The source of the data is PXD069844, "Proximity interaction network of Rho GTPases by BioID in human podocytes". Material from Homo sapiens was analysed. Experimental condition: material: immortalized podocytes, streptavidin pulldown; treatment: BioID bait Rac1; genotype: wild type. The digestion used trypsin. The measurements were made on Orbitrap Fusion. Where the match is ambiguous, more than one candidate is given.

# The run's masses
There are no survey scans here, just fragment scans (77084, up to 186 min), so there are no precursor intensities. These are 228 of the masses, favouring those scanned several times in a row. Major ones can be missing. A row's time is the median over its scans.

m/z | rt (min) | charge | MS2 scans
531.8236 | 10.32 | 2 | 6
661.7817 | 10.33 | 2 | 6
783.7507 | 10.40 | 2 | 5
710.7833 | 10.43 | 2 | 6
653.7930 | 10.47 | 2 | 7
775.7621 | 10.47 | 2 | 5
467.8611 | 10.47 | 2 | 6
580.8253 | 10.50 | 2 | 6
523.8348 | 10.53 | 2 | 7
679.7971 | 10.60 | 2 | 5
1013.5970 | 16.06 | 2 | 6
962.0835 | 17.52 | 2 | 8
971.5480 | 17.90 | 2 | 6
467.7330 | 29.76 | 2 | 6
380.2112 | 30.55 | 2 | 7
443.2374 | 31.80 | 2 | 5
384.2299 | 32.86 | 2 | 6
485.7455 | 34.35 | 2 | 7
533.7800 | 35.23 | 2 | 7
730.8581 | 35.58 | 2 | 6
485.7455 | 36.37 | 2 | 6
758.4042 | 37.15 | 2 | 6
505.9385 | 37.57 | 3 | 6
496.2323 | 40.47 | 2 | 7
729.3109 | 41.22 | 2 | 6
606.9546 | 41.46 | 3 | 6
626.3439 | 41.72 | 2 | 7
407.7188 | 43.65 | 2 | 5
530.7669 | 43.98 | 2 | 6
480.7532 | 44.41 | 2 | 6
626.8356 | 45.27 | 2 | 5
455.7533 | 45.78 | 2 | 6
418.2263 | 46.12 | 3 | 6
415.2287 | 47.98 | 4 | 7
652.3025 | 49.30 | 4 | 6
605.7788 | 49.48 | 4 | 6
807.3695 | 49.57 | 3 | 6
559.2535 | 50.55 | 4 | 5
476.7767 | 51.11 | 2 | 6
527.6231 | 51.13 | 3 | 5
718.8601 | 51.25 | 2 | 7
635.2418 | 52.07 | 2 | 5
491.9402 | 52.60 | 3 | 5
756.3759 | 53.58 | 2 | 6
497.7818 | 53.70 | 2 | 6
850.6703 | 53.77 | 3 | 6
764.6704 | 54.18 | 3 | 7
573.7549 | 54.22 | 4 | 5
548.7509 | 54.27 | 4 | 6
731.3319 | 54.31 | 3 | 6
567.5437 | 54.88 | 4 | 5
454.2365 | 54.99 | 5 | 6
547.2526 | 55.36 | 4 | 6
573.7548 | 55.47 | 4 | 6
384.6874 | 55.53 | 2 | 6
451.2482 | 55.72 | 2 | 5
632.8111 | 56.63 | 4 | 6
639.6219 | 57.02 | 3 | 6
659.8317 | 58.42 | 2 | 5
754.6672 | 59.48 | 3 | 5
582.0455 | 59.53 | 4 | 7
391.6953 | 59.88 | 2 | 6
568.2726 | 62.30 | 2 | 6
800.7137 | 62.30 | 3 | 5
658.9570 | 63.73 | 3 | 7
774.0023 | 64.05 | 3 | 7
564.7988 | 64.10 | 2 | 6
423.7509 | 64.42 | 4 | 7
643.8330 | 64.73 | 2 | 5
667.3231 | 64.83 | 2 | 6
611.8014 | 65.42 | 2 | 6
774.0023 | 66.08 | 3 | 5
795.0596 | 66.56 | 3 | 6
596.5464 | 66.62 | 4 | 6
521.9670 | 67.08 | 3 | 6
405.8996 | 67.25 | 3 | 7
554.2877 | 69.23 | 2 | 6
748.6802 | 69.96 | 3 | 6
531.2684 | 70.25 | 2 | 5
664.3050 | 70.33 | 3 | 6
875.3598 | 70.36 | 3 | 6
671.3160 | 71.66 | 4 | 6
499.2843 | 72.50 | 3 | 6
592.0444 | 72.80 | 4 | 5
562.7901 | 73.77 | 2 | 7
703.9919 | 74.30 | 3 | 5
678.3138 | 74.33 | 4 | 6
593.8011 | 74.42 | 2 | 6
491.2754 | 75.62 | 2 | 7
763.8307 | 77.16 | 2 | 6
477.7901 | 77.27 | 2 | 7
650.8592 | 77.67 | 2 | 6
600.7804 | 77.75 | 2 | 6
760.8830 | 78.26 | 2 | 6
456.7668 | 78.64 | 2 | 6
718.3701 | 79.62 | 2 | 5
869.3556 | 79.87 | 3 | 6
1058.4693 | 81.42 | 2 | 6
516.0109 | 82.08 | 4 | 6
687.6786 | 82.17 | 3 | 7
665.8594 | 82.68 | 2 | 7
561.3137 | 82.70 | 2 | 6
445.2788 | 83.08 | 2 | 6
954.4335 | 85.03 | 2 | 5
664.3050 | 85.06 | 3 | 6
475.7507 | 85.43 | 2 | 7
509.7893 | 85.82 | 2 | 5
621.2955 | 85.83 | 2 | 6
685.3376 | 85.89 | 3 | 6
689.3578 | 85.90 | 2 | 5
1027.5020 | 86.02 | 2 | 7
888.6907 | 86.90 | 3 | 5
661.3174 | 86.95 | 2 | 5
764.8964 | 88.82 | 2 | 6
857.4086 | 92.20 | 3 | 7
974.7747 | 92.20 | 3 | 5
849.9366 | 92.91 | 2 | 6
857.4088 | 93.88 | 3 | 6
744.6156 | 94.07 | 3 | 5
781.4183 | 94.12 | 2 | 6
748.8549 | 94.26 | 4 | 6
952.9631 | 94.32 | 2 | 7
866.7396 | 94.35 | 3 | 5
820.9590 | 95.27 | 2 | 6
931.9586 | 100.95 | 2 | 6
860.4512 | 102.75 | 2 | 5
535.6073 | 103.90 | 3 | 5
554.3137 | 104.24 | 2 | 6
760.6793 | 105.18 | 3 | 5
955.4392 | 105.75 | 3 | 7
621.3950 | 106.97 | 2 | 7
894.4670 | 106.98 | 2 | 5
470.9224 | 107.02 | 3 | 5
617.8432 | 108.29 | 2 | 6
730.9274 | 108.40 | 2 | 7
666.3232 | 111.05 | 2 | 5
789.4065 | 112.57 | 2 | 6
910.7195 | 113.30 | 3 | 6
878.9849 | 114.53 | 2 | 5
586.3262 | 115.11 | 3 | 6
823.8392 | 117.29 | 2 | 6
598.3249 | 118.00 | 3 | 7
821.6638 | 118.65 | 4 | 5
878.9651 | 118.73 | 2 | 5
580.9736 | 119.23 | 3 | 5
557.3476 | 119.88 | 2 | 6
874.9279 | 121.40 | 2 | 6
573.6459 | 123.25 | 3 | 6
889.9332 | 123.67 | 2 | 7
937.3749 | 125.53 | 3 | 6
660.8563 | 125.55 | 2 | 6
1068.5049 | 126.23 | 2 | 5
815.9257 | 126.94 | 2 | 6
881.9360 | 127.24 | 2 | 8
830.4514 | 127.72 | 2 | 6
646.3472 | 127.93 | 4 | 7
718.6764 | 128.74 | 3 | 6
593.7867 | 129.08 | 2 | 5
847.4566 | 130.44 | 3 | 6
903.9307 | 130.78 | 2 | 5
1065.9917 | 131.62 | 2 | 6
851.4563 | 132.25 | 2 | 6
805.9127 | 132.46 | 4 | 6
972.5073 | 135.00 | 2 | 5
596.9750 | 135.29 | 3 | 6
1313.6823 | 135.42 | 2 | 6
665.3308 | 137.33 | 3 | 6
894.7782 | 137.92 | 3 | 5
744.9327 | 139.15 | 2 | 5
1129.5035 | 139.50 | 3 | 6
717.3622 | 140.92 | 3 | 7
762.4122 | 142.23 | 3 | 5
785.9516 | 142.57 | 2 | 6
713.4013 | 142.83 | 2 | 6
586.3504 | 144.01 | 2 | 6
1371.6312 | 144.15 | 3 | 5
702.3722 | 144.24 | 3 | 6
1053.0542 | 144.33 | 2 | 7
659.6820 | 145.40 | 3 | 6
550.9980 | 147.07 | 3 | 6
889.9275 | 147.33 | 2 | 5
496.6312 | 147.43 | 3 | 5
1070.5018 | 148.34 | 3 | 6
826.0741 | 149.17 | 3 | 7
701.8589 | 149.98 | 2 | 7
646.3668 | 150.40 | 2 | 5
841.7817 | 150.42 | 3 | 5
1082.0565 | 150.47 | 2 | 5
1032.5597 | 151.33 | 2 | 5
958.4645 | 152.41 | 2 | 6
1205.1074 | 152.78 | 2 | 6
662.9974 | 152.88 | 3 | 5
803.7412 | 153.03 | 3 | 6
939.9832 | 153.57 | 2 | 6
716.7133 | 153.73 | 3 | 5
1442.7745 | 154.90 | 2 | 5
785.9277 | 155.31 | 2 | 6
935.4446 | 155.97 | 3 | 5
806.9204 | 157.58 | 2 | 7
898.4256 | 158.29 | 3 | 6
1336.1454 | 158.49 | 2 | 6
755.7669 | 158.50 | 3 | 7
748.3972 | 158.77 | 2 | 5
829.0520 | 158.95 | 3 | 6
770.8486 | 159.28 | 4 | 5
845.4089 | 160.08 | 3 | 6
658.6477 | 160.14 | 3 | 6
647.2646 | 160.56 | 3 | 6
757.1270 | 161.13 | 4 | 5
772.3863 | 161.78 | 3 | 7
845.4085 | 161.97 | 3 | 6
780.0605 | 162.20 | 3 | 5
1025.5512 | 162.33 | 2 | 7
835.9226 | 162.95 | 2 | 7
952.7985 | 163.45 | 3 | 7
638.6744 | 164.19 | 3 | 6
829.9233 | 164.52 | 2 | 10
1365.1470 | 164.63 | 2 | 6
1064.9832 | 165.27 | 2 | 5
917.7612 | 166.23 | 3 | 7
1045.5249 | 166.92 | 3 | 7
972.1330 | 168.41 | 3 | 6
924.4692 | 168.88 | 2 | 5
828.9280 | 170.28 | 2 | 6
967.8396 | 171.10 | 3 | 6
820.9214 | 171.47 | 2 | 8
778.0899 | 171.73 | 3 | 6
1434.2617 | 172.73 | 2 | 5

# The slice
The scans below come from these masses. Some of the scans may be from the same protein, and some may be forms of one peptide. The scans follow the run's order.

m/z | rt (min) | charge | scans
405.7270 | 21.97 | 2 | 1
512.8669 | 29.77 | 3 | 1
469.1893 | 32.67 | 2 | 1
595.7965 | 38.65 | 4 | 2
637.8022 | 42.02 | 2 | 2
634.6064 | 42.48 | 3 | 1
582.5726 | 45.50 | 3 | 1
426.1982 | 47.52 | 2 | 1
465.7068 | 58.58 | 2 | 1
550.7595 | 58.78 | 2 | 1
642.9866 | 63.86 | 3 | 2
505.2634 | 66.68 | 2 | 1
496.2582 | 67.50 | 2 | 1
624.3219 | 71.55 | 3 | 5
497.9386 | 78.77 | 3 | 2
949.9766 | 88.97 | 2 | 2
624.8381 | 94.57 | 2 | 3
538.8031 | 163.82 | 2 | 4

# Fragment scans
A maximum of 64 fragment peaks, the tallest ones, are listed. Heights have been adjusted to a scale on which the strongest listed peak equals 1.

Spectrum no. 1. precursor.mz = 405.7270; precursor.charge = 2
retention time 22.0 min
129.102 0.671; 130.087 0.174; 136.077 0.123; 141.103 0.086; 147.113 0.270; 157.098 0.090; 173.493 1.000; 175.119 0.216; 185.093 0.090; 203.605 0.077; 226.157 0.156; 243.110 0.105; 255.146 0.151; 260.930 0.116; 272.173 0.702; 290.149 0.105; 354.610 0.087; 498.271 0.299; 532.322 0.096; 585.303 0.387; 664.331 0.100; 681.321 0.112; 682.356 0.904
Fragment assignments:
int PS-CO	157.098
y1+	175.119
int PS	185.093
b2+	226.157
y2-NH3+	255.146
y2+	272.173
y4+	498.271
y5+	585.303
y6+	682.356
Candidate peptides:
1. KPSPEPR | secure, 99%
Protein: Tight junction protein 2 (TJP2, Q9UDY2)

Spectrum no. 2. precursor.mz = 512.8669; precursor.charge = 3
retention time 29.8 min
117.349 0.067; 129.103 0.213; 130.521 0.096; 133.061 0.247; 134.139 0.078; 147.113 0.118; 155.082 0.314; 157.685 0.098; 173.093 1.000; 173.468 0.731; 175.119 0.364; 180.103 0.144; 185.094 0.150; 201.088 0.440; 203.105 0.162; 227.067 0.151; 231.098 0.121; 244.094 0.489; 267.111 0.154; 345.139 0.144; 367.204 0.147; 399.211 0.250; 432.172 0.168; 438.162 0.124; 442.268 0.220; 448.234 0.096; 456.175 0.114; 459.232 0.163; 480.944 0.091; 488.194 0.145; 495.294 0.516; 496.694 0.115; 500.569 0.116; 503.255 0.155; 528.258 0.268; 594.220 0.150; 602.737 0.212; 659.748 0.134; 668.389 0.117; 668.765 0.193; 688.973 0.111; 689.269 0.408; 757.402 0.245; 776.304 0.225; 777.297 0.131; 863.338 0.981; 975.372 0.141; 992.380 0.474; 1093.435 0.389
Fragment assignments:
a2+	173.093
y1+	175.119
b2+	201.088
int TE-CO	203.105
int TE	231.098
int DQ	244.094
y5++	345.139
y3+	399.211
y7++	432.172
y8++	496.694
y4+	528.258
y10-NH3++	602.737
y11-H2O++	659.748
y11++	668.765
y5+	689.269
y6+	776.304
y7+	863.338
y8+	992.380
y9+	1093.435
Candidate peptides:
1. AEDQTESSC(cm)ESHR | secure, 99%
Protein: Multiple myeloma tumor-associated protein 2 (MMTAG2, Q9BU76)

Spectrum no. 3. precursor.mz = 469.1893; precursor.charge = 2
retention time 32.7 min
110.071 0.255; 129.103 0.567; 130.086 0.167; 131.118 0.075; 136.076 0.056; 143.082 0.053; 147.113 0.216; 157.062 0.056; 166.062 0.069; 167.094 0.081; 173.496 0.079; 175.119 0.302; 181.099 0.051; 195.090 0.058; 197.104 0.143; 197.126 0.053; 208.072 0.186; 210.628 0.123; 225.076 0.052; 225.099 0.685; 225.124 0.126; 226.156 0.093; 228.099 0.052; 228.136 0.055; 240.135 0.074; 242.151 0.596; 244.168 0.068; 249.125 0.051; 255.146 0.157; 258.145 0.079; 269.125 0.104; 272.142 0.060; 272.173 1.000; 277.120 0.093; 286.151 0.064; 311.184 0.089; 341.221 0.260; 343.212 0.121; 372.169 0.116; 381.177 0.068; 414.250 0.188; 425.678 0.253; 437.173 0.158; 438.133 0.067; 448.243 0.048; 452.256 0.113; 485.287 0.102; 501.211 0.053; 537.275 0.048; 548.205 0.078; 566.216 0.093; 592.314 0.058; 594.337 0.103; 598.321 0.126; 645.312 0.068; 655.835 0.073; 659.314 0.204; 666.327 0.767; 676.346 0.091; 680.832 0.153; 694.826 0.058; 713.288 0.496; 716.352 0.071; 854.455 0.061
Fragment assignments:
imm. H	110.071
y1-H2O+	129.103
y1-NH3+	130.086
y1+	147.113
a2+	197.104
b2+	225.099
y2-H2O+	258.145
b3+	372.169
y6++	425.678
y3+	437.173
int FEC(cm)	438.133
b4+	501.211
y4-H2O+	548.205
y4+	566.216
y5+	713.288
Candidate peptides:
1. SHFEC(cm)EK | secure, 99%
Protein: Tight junction protein 2 (TJP2, Q9UDY2)

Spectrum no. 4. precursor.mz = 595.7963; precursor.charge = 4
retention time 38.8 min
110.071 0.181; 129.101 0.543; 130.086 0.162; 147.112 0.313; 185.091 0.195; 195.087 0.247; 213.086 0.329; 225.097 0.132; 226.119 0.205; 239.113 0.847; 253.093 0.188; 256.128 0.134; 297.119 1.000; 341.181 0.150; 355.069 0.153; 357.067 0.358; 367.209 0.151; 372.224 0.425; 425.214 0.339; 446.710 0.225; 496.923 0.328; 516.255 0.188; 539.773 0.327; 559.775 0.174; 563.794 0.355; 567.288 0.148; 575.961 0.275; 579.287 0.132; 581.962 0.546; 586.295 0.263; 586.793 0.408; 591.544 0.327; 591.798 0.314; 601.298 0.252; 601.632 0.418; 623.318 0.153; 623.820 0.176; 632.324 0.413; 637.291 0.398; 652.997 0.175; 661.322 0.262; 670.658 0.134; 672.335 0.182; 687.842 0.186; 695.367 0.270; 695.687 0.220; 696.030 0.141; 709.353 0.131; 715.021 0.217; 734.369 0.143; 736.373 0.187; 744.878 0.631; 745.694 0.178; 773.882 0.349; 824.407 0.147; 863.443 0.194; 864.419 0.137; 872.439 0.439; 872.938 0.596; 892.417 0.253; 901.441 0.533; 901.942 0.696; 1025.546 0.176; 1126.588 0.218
Fragment assignments: no ion series assigned
Candidate peptides: unknown

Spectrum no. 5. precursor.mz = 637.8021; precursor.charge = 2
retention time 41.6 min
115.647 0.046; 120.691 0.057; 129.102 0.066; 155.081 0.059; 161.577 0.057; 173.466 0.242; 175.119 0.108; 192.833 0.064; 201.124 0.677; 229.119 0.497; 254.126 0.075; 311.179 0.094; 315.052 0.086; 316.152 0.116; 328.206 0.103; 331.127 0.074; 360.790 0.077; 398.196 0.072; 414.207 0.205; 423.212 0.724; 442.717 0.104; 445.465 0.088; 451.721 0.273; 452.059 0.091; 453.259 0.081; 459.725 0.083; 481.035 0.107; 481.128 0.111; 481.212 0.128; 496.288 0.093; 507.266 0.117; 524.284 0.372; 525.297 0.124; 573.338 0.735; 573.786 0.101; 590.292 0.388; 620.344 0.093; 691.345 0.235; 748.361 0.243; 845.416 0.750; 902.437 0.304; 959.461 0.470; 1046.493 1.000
Fragment assignments:
int GP	155.081
y1+	175.119
a2+	201.124
b2+	229.119
b3+	316.152
int ESGG	331.127
y9++	423.212
y10-H2O++	442.717
y10++	451.721
y6+	590.292
y7+	691.345
y8+	748.361
y9+	845.416
y10+	902.437
y11+	959.461
y12+	1046.493
Candidate peptides:
1. VESGGPGTSAAS(fo)AR | uncertain, 45%
2. VESGGPGTS(fo)AASAR | uncertain, 40%
These differ only in where the modification sits.
Protein: Multiple myeloma tumor-associated protein 2 (MMTAG2, Q9BU76)

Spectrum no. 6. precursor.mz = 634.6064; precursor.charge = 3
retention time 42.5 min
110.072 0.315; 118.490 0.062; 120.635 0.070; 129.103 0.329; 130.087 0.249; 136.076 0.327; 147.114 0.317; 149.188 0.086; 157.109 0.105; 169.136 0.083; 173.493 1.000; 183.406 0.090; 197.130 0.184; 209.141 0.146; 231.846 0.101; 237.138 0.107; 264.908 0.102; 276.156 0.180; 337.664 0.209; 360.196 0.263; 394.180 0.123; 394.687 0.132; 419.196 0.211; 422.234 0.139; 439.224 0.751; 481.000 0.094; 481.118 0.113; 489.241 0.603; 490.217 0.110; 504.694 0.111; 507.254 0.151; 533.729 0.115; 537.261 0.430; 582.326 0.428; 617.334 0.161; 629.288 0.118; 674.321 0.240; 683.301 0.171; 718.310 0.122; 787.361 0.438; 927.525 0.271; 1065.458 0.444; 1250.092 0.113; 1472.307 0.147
Fragment assignments:
imm. H	110.072
y1-H2O+	129.103
y1-NH3+	130.087
imm. Y	136.076
y1+	147.114
y2+	276.156
y6++	337.664
b6++	394.180
y7++	419.196
b3+	422.234
y5+	537.261
y6+	674.321
b10++	683.301
b11-NH3++	718.310
b6+	787.361
b8+	1065.458
Candidate peptides:
1. RHQYSDYDYHSSSEK | secure, 99%
Protein: Tight junction protein 2 (TJP2, Q9UDY2)

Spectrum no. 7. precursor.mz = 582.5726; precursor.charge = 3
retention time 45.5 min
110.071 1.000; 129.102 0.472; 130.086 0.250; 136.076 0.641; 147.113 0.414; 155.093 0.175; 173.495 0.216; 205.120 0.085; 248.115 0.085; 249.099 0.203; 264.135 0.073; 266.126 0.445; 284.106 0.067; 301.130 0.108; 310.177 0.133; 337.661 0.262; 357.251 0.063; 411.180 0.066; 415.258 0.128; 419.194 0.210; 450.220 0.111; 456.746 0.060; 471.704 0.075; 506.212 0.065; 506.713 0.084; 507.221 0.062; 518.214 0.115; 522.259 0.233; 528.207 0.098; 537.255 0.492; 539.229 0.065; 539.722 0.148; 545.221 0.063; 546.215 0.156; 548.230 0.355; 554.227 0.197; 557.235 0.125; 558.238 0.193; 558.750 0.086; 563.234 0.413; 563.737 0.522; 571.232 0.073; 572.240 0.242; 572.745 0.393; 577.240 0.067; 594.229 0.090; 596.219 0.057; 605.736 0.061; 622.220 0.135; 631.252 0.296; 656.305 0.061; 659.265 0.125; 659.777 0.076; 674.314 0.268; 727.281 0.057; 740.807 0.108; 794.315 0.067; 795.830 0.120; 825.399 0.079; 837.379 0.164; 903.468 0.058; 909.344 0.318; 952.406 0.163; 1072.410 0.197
Against scan 6, the neutral mass is about 156.10 Da lighter. Recurring here: scan 6's y1+, y5+, y6+, y6++ and y7++. Shifted by that mass: scan 6's b3+ to 266.126 (b2+ here), b6+ to 631.252 (b5+ here), b8+ to 909.344 (b7+ here).
Fragment assignments:
imm. H	110.071
y1-H2O+	129.102
y1-NH3+	130.086
imm. Y	136.076
y1+	147.113
b2-H2O+	248.115
b2-NH3+	249.099
b2+	266.126
int YH	301.130
y6++	337.661
b3-H2O+	411.180
y7++	419.194
y4+	450.220
y5+	537.255
y9++	558.238
b5+	631.252
y6-H2O+	656.305
y11++	659.265
y6+	674.314
y12++	740.807
b6+	794.315
y13-H2O++	795.830
y7+	837.379
b7+	909.344
y8+	952.406
b8+	1072.410
Candidate peptides:
1. HQYSDYDYHSSSEK | secure, 99%
Protein: Tight junction protein 2 (TJP2, Q9UDY2)

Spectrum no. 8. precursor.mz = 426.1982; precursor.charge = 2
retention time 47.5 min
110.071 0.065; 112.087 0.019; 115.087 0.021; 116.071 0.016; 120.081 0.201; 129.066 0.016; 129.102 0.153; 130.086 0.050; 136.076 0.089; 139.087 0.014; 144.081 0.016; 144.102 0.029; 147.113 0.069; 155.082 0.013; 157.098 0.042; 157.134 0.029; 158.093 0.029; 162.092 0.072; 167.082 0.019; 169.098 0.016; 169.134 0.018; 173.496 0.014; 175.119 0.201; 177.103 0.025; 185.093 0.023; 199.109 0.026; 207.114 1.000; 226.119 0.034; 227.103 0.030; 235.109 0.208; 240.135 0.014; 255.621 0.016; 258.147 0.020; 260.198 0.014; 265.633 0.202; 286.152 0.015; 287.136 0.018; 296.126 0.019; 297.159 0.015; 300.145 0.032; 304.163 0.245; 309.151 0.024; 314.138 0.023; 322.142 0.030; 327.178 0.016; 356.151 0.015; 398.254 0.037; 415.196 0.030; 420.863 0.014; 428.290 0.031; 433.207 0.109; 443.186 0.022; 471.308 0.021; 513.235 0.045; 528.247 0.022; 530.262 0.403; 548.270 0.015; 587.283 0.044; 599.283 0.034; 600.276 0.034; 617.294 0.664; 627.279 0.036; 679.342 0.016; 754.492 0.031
Fragment assignments:
imm. R-NH3	112.087
imm. F	120.081
int SP-CO	157.098
y1-NH3+	158.093
int SP-H2O	167.082
y1+	175.119
int SP	185.093
int PE-CO	199.109
a2+	207.114
int PE	227.103
b2+	235.109
y4++	265.633
y2-H2O+	286.152
y2-NH3+	287.136
int SPE-H2O	296.126
y5-H2O++	300.145
y2+	304.163
y5++	309.151
int SPE	314.138
b3+	322.142
y3-H2O+	415.196
y3+	433.207
y4-NH3+	513.235
y4+	530.262
y5-H2O+	599.283
y5+	617.294
Candidate peptides:
1. SFSPEER | secure, 99%
Protein: Tight junction protein 2 (TJP2, Q9UDY2)

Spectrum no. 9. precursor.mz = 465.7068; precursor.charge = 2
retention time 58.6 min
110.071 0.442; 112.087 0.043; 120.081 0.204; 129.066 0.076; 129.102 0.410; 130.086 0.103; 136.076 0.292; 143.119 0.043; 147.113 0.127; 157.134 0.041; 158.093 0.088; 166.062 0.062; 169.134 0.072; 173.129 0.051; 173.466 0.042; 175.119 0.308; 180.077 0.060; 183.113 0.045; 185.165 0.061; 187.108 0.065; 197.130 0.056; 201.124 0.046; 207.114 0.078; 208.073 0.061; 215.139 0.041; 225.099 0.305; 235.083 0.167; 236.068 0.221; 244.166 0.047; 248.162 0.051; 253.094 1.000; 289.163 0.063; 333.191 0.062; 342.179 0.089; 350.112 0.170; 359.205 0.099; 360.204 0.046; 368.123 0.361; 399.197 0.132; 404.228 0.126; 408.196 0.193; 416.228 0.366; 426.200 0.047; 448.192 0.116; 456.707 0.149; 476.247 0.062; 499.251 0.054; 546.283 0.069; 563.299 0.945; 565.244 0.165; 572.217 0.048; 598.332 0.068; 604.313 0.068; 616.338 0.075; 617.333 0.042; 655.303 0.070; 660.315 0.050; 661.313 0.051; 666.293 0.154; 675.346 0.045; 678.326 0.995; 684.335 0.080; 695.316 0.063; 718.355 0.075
Fragment assignments:
imm. H	110.071
imm. R-NH3	112.087
imm. F	120.081
y1-NH3+	158.093
y1+	175.119
a2+	225.099
b2-H2O+	235.083
b2+	253.094
y3-NH3+	342.179
b3-H2O+	350.112
y3+	359.205
b3+	368.123
y4-NH3+	399.197
y7++	408.196
y4+	416.228
precursor-H2O++	456.707
y5+	563.299
b5+	572.217
y6-H2O+	660.315
y6+	678.326
Candidate peptides:
1. DHDFGPSR | secure, 99%
Protein: Tight junction protein 2 (TJP2, Q9UDY2)

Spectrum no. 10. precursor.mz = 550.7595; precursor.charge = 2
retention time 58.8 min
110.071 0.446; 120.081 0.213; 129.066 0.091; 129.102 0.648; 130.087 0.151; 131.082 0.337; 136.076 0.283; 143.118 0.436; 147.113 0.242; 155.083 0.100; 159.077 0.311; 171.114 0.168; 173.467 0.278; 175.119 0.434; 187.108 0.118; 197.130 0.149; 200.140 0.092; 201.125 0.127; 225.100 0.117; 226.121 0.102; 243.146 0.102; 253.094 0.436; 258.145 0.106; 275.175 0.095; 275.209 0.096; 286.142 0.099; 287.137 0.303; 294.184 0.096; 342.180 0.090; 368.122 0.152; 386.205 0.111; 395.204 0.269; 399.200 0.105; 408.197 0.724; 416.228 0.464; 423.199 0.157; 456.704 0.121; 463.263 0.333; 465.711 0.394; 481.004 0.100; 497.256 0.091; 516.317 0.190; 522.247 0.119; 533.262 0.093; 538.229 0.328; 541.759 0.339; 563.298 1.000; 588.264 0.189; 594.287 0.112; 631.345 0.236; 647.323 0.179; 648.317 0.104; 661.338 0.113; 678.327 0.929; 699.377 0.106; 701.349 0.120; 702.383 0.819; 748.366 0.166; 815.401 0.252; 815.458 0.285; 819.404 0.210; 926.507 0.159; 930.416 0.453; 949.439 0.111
Relative to scan 9, the neutral mass is about 170.11 Da heavier. Recurring here: scan 9's y1+, y4+, y5+, y6+ and y7++. Shifted by that mass: scan 9's b2+ to 423.199 (b4+ here), b3+ to 538.229 (b5+ here).
Fragment assignments:
imm. H	110.071
imm. F	120.081
a2+	143.118
int GP	155.083
b2+	171.114
y1+	175.119
int DH-CO	225.100
int DH	253.094
a3+	258.145
b3+	286.142
y3-NH3+	342.180
int DHD	368.122
a4+	395.204
y4-NH3+	399.200
y7++	408.197
y4+	416.228
b4+	423.199
y8-H2O++	456.704
y8++	465.711
y9++	522.247
b5+	538.229
precursor-H2O++	541.759
y5+	563.298
y6+	678.327
y8+	930.416
Candidate peptides:
1. GLDHDFGPSR | secure, 99%
Protein: Tight junction protein 2 (TJP2, Q9UDY2)

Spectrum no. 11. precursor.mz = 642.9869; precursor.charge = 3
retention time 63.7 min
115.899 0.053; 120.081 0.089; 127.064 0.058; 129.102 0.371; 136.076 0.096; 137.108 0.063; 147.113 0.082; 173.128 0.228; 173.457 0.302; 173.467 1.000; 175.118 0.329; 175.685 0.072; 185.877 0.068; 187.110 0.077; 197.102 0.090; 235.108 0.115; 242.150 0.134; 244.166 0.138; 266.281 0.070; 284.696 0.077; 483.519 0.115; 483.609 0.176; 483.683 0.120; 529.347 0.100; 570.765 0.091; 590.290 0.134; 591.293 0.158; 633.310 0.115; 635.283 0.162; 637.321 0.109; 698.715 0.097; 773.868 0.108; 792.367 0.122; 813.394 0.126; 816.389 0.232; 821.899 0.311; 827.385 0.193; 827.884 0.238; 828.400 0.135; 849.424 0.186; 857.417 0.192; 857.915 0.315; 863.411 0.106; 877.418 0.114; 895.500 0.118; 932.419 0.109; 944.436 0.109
Fragment assignments:
y1+	175.118
b2-NH3+	197.102
int AAV	242.150
y5+	529.347
b11++	570.765
b12++	635.283
y15++	821.899
b16++	827.385
b16++ isotope	827.884
y16++	857.417
y16++ isotope	857.915
Candidate peptides:
1. GRAPC(cm)AGPSREEELAAVR | probable, 90%
Protein: Multiple myeloma tumor-associated protein 2 (MMTAG2, Q9BU76)

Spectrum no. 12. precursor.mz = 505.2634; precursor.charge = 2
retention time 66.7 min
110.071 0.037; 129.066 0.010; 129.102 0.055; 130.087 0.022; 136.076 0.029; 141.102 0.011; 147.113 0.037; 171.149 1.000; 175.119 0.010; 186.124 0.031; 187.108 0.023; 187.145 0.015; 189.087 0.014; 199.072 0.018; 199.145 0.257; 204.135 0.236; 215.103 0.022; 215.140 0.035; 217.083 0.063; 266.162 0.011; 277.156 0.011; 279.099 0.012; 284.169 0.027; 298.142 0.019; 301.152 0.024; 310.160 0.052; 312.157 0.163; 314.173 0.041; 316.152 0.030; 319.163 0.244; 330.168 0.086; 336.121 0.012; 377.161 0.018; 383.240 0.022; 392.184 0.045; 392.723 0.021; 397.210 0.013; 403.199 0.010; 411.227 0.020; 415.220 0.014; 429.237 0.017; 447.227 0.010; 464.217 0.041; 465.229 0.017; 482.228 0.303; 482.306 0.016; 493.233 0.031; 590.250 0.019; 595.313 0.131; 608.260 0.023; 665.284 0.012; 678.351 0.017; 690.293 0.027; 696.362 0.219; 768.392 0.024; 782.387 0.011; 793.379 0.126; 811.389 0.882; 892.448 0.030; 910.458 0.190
Fragment assignments:
y1-H2O+	129.102
y1-NH3+	130.087
imm. Y	136.076
y1+	147.113
a2+	171.149
y2-H2O+	186.124
y2-NH3+	187.108
int TL-CO	187.145
int DT-CO	189.087
int DT-H2O	199.072
b2+	199.145
y2+	204.135
int VD	215.103
int TL	215.140
int DT	217.083
int LY	277.156
int YD	279.099
int VDT-H2O	298.142
y3-H2O+	301.152
int DTL-H2O	312.157
b3+	314.173
int VDT	316.152
y3+	319.163
int DTL	330.168
int YDG	336.121
int LYD	392.184
b4-H2O+	397.210
b4+	415.220
int VDTL	429.237
y4-H2O+	464.217
y4+	482.228
int DTLY	493.233
y5+	595.313
y6-H2O+	678.351
y6+	696.362
y7-H2O+	793.379
y7+	811.389
y8-H2O+	892.448
y8+	910.458
Candidate peptides:
1. VVDTLYDGK | secure, 99%
Protein: Tight junction protein 2 (TJP2, Q9UDY2)

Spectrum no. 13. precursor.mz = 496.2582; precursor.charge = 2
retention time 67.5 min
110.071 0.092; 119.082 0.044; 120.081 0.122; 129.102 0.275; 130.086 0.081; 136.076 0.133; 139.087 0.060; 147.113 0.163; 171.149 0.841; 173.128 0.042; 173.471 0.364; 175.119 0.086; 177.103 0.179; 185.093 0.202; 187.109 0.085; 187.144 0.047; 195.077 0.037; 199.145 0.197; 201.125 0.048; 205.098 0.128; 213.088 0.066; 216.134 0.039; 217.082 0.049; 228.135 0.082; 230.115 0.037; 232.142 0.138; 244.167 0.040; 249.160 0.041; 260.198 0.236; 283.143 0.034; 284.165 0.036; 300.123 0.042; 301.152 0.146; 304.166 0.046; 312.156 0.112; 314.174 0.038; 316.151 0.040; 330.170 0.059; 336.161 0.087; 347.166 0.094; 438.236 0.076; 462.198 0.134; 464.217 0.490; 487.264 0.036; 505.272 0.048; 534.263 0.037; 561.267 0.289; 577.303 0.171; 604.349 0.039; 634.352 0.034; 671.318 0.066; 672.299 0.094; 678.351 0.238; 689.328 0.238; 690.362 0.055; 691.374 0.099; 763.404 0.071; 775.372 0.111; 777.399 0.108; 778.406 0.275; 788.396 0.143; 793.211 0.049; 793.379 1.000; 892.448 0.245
Relative to scan 12, this peptide measures about 18.01 Da lighter. The peaks in common include that scan's b2+, b3+ and y1+. Shifted by that mass: that scan's y3+ to 301.152, y4+ to 464.217, y5+ to 577.303, y6+ to 678.351, y7+ to 793.379.
Fragment assignments:
y1-H2O+	129.102
y1-NH3+	130.086
imm. Y	136.076
y1+	147.113
a2+	171.149
y2-NH3+	187.109
b2+	199.145
int DT	217.082
y3-H2O+	283.143
y3+	301.152
int DTL-H2O	312.156
b3+	314.174
int VDT	316.151
int DTL	330.170
y4+	464.217
precursor-H2O++	487.264
y5+	577.303
y6+	678.351
b6+	691.374
y7-H2O+	775.372
b7+	788.396
y7+	793.379
y8+	892.448
Candidate peptides:
1. VVDTLYD(-h2o)GK | probable, 90%
Protein: Tight junction protein 2 (TJP2, Q9UDY2)

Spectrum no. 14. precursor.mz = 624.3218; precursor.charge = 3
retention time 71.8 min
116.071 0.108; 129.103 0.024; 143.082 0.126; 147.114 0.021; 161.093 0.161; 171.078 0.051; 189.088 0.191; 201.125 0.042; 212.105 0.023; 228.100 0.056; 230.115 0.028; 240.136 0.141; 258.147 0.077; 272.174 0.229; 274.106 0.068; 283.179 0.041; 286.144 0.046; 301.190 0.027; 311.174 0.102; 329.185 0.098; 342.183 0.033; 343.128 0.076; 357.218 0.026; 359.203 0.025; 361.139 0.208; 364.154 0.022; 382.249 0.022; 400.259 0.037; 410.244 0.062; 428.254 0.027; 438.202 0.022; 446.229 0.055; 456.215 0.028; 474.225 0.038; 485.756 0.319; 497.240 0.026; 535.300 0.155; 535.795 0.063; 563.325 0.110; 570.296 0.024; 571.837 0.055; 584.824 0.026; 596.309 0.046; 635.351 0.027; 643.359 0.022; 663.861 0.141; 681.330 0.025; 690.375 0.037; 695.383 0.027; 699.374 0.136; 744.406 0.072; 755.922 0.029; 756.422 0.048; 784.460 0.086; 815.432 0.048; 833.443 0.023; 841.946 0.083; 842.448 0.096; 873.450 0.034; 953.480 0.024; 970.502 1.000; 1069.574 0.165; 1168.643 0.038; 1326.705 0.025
Fragment assignments:
a2+	161.093
b2-H2O+	171.078
b2+	189.088
int TV	201.125
int AGT-H2O	212.105
b3-H2O+	228.100
int AGT	230.115
int KE-H2O	240.136
int KE	258.147
y2+	272.174
int TGD	274.106
int GDI	286.144
int AGTV	329.185
b4-H2O+	343.128
int GTVV	357.218
b4+	361.139
a5+	446.229
b5-H2O+	456.215
b5+	474.225
y8++	485.756
int PETNK	570.296
y10++	584.824
y11++	635.351
y5+	643.359
y12++	663.861
y13-H2O++	690.375
y13++	699.374
y6+	744.406
y14++	755.922
y14++ isotope	756.422
y16++	841.946
y16++ isotope	842.448
y7+	873.450
y8-NH3+	953.480
y8+	970.502
y9+	1069.574
y10+	1168.643
y12+	1326.705
Candidate peptides:
1. STGDIAGTVVPETNKEPR | secure, 99%
Protein: Tight junction protein 2 (TJP2, Q9UDY2)

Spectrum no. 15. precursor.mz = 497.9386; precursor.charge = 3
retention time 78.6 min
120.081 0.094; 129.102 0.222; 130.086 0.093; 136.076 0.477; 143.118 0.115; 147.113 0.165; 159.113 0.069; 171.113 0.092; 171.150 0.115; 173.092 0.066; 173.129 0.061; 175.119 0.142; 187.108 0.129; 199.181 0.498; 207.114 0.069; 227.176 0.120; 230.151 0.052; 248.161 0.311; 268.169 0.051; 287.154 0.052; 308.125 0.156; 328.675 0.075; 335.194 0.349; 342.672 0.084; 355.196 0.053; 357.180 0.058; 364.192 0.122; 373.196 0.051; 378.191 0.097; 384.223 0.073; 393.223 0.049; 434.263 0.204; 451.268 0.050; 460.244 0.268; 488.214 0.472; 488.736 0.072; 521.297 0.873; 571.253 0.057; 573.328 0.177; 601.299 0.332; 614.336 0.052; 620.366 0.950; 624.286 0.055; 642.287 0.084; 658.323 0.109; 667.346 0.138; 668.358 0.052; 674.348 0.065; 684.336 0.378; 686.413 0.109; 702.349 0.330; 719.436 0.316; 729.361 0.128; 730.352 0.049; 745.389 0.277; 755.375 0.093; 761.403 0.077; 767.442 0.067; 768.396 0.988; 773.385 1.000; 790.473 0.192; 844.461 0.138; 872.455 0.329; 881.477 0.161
Fragment assignments:
y1-H2O+	129.102
y1-NH3+	130.086
int AV-CO	143.118
y1+	147.113
int VS-CO	159.113
int AV	171.113
int TA	173.092
int VS	187.108
y2-H2O+	230.151
y2+	248.161
y3+	335.194
b6-H2O++	342.672
b7-H2O++	378.191
y4+	434.263
b4+	488.214
y5+	521.297
b5+	601.299
y6+	620.366
a6+	674.348
b6-H2O+	684.336
b6+	702.349
y7+	719.436
a7+	745.389
b7-H2O+	755.375
b7+	773.385
y8+	790.473
a8+	844.461
b8+	872.455
Candidate peptides:
1. SREDLTAVVSVSTK | secure, 99%
Protein: Tight junction protein 2 (TJP2, Q9UDY2)

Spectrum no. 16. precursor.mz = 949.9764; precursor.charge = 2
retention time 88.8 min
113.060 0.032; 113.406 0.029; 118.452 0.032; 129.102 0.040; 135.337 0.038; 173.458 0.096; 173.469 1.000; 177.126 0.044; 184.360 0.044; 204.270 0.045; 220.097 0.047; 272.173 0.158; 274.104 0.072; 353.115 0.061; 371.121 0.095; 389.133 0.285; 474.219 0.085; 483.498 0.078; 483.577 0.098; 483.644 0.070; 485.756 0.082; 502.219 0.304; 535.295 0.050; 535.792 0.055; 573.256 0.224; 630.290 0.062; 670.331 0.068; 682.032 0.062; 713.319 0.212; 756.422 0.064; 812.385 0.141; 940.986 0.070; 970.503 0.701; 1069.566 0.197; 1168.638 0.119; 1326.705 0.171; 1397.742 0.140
Fragment assignments:
y2+	272.173
b3+	274.104
b4-H2O+	371.121
b4+	389.133
a5+	474.219
b5+	502.219
y9++	535.295
y9++ isotope	535.792
b6+	573.256
b8-H2O+	713.319
b9-H2O+	812.385
precursor-H2O++	940.986
y8+	970.503
y9+	1069.566
y10+	1168.638
y12+	1326.705
y13+	1397.742
Candidate peptides:
1. (fo)-STGDIAGTVVPETNKEPR | outside chance, 35%
Protein: Tight junction protein 2 (TJP2, Q9UDY2), if the peptide is right

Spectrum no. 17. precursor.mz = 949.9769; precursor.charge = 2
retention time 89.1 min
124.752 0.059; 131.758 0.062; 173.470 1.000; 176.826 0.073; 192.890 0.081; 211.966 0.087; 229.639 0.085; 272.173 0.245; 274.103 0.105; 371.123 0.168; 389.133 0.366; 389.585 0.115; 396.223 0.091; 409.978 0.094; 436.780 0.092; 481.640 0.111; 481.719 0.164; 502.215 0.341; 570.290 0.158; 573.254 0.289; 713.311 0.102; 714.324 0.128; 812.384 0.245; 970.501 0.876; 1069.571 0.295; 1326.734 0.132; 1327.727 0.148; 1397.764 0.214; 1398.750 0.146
Fragment assignments:
y2+	272.173
b3+	274.103
b4-H2O+	371.123
b4+	389.133
b5+	502.215
int PETNK	570.290
b6+	573.254
b8-H2O+	713.311
b9-H2O+	812.384
y8+	970.501
y9+	1069.571
Candidate peptides:
1. (fo)-STGDIAGTVVPETNKEPR | outside chance, 35%
Protein: Tight junction protein 2 (TJP2, Q9UDY2), if the peptide is right

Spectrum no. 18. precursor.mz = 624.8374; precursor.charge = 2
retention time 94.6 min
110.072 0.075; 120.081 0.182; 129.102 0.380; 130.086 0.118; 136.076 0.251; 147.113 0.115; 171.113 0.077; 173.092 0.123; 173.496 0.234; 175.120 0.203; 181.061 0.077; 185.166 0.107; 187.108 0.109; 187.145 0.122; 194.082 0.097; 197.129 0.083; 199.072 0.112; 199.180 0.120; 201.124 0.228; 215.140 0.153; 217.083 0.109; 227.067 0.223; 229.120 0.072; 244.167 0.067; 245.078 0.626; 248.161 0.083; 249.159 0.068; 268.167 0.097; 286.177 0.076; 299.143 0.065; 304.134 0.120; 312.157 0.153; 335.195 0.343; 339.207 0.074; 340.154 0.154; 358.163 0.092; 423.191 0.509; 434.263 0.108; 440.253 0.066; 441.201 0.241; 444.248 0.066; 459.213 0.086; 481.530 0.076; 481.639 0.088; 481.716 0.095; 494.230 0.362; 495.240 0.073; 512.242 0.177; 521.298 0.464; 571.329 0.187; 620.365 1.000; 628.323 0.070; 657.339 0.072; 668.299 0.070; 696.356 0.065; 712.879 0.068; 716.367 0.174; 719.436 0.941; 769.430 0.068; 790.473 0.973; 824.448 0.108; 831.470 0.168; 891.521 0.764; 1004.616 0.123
Compared with scan 15, the neutral mass is about 243.13 Da lighter. Recurring here: that scan's y1+, y2+, y3+, y4+, y5+, y6+, y7+ and y8+. Shifted by that mass: that scan's b4+ to 245.078 (b2+ here), b5+ to 358.163 (b3+ here), b6+ to 459.213 (b4+ here).
Fragment assignments:
y1-H2O+	129.102
y1-NH3+	130.086
y1+	147.113
int AV	171.113
int TA	173.092
int VS	187.108
int LT-CO	187.145
int LT-H2O	197.129
int DL-CO	201.124
int LT	215.140
a2+	217.083
b2-H2O+	227.067
int DL	229.120
b2+	245.078
y2+	248.161
int LTA-H2O	268.167
int LTA	286.177
y3+	335.195
b3-H2O+	340.154
b3+	358.163
y4+	434.263
b4-H2O+	441.201
b4+	459.213
b5-H2O+	512.242
y5+	521.298
y6+	620.365
y7+	719.436
y8+	790.473
y9+	891.521
y10+	1004.616
Candidate peptides:
1. EDLTAVVSVSTK | secure, 99%
Protein: Tight junction protein 2 (TJP2, Q9UDY2)

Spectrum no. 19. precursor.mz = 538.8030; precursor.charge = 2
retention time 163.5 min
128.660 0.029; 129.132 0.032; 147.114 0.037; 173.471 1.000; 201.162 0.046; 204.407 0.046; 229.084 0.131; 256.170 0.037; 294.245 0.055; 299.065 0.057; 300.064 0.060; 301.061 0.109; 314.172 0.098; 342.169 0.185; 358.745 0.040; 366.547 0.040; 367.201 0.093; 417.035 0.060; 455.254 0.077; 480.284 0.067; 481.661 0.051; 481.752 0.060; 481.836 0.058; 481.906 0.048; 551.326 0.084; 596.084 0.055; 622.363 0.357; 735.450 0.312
Fragment assignments:
y1+	147.114
b2+	229.084
int LAA	256.170
a3+	314.172
b3+	342.169
y3+	367.201
b4+	455.254
y4+	480.284
y5+	551.326
y6+	622.363
y7+	735.450
Candidate peptides:
1. (fo)-EALLAALGYK | probable, 90%
Protein: Multiple myeloma tumor-associated protein 2 (MMTAG2, Q9BU76)

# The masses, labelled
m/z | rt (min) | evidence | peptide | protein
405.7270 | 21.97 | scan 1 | KPSPEPR | TJP2
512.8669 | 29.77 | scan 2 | AEDQTESSC(cm)ESHR | MMTAG2
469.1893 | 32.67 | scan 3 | SHFEC(cm)EK | TJP2
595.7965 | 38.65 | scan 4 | unknown | -
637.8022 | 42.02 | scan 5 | VESGGPGTSAAS(fo)AR (site uncertain) | MMTAG2
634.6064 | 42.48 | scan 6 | RHQYSDYDYHSSSEK | TJP2
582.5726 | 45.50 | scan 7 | HQYSDYDYHSSSEK | TJP2
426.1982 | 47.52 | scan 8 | SFSPEER | TJP2
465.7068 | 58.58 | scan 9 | DHDFGPSR | TJP2
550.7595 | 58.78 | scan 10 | GLDHDFGPSR | TJP2
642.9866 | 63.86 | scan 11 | GRAPC(cm)AGPSREEELAAVR | MMTAG2
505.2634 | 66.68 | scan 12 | VVDTLYDGK | TJP2
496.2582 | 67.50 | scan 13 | VVDTLYD(-h2o)GK | TJP2
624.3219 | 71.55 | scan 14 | STGDIAGTVVPETNKEPR | TJP2
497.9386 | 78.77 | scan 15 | SREDLTAVVSVSTK | TJP2
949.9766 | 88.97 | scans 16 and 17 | (fo)-STGDIAGTVVPETNKEPR (only a guess) | TJP2, if the peptide is right
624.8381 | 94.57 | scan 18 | EDLTAVVSVSTK | TJP2
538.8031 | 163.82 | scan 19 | (fo)-EALLAALGYK | MMTAG2

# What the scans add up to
- Scans 1, 3, 6, 7, 8, 9, 10, 12, 13, 14, 15 and 18: 11 peptides of Tight junction protein 2 (TJP2, Q9UDY2). These scans cover residues 224-233, 413-434, 461-478, 611-617, 633-641, 702-715 and 964-970 of its 1190 residues. Scans 16 and 17 may belong here too.
- Scans 2, 5, 11 and 19: 4 peptides of Multiple myeloma tumor-associated protein 2 (MMTAG2, Q9BU76). These scans cover residues 54-71, 76-85, 153-166 and 171-183 of its 263 residues.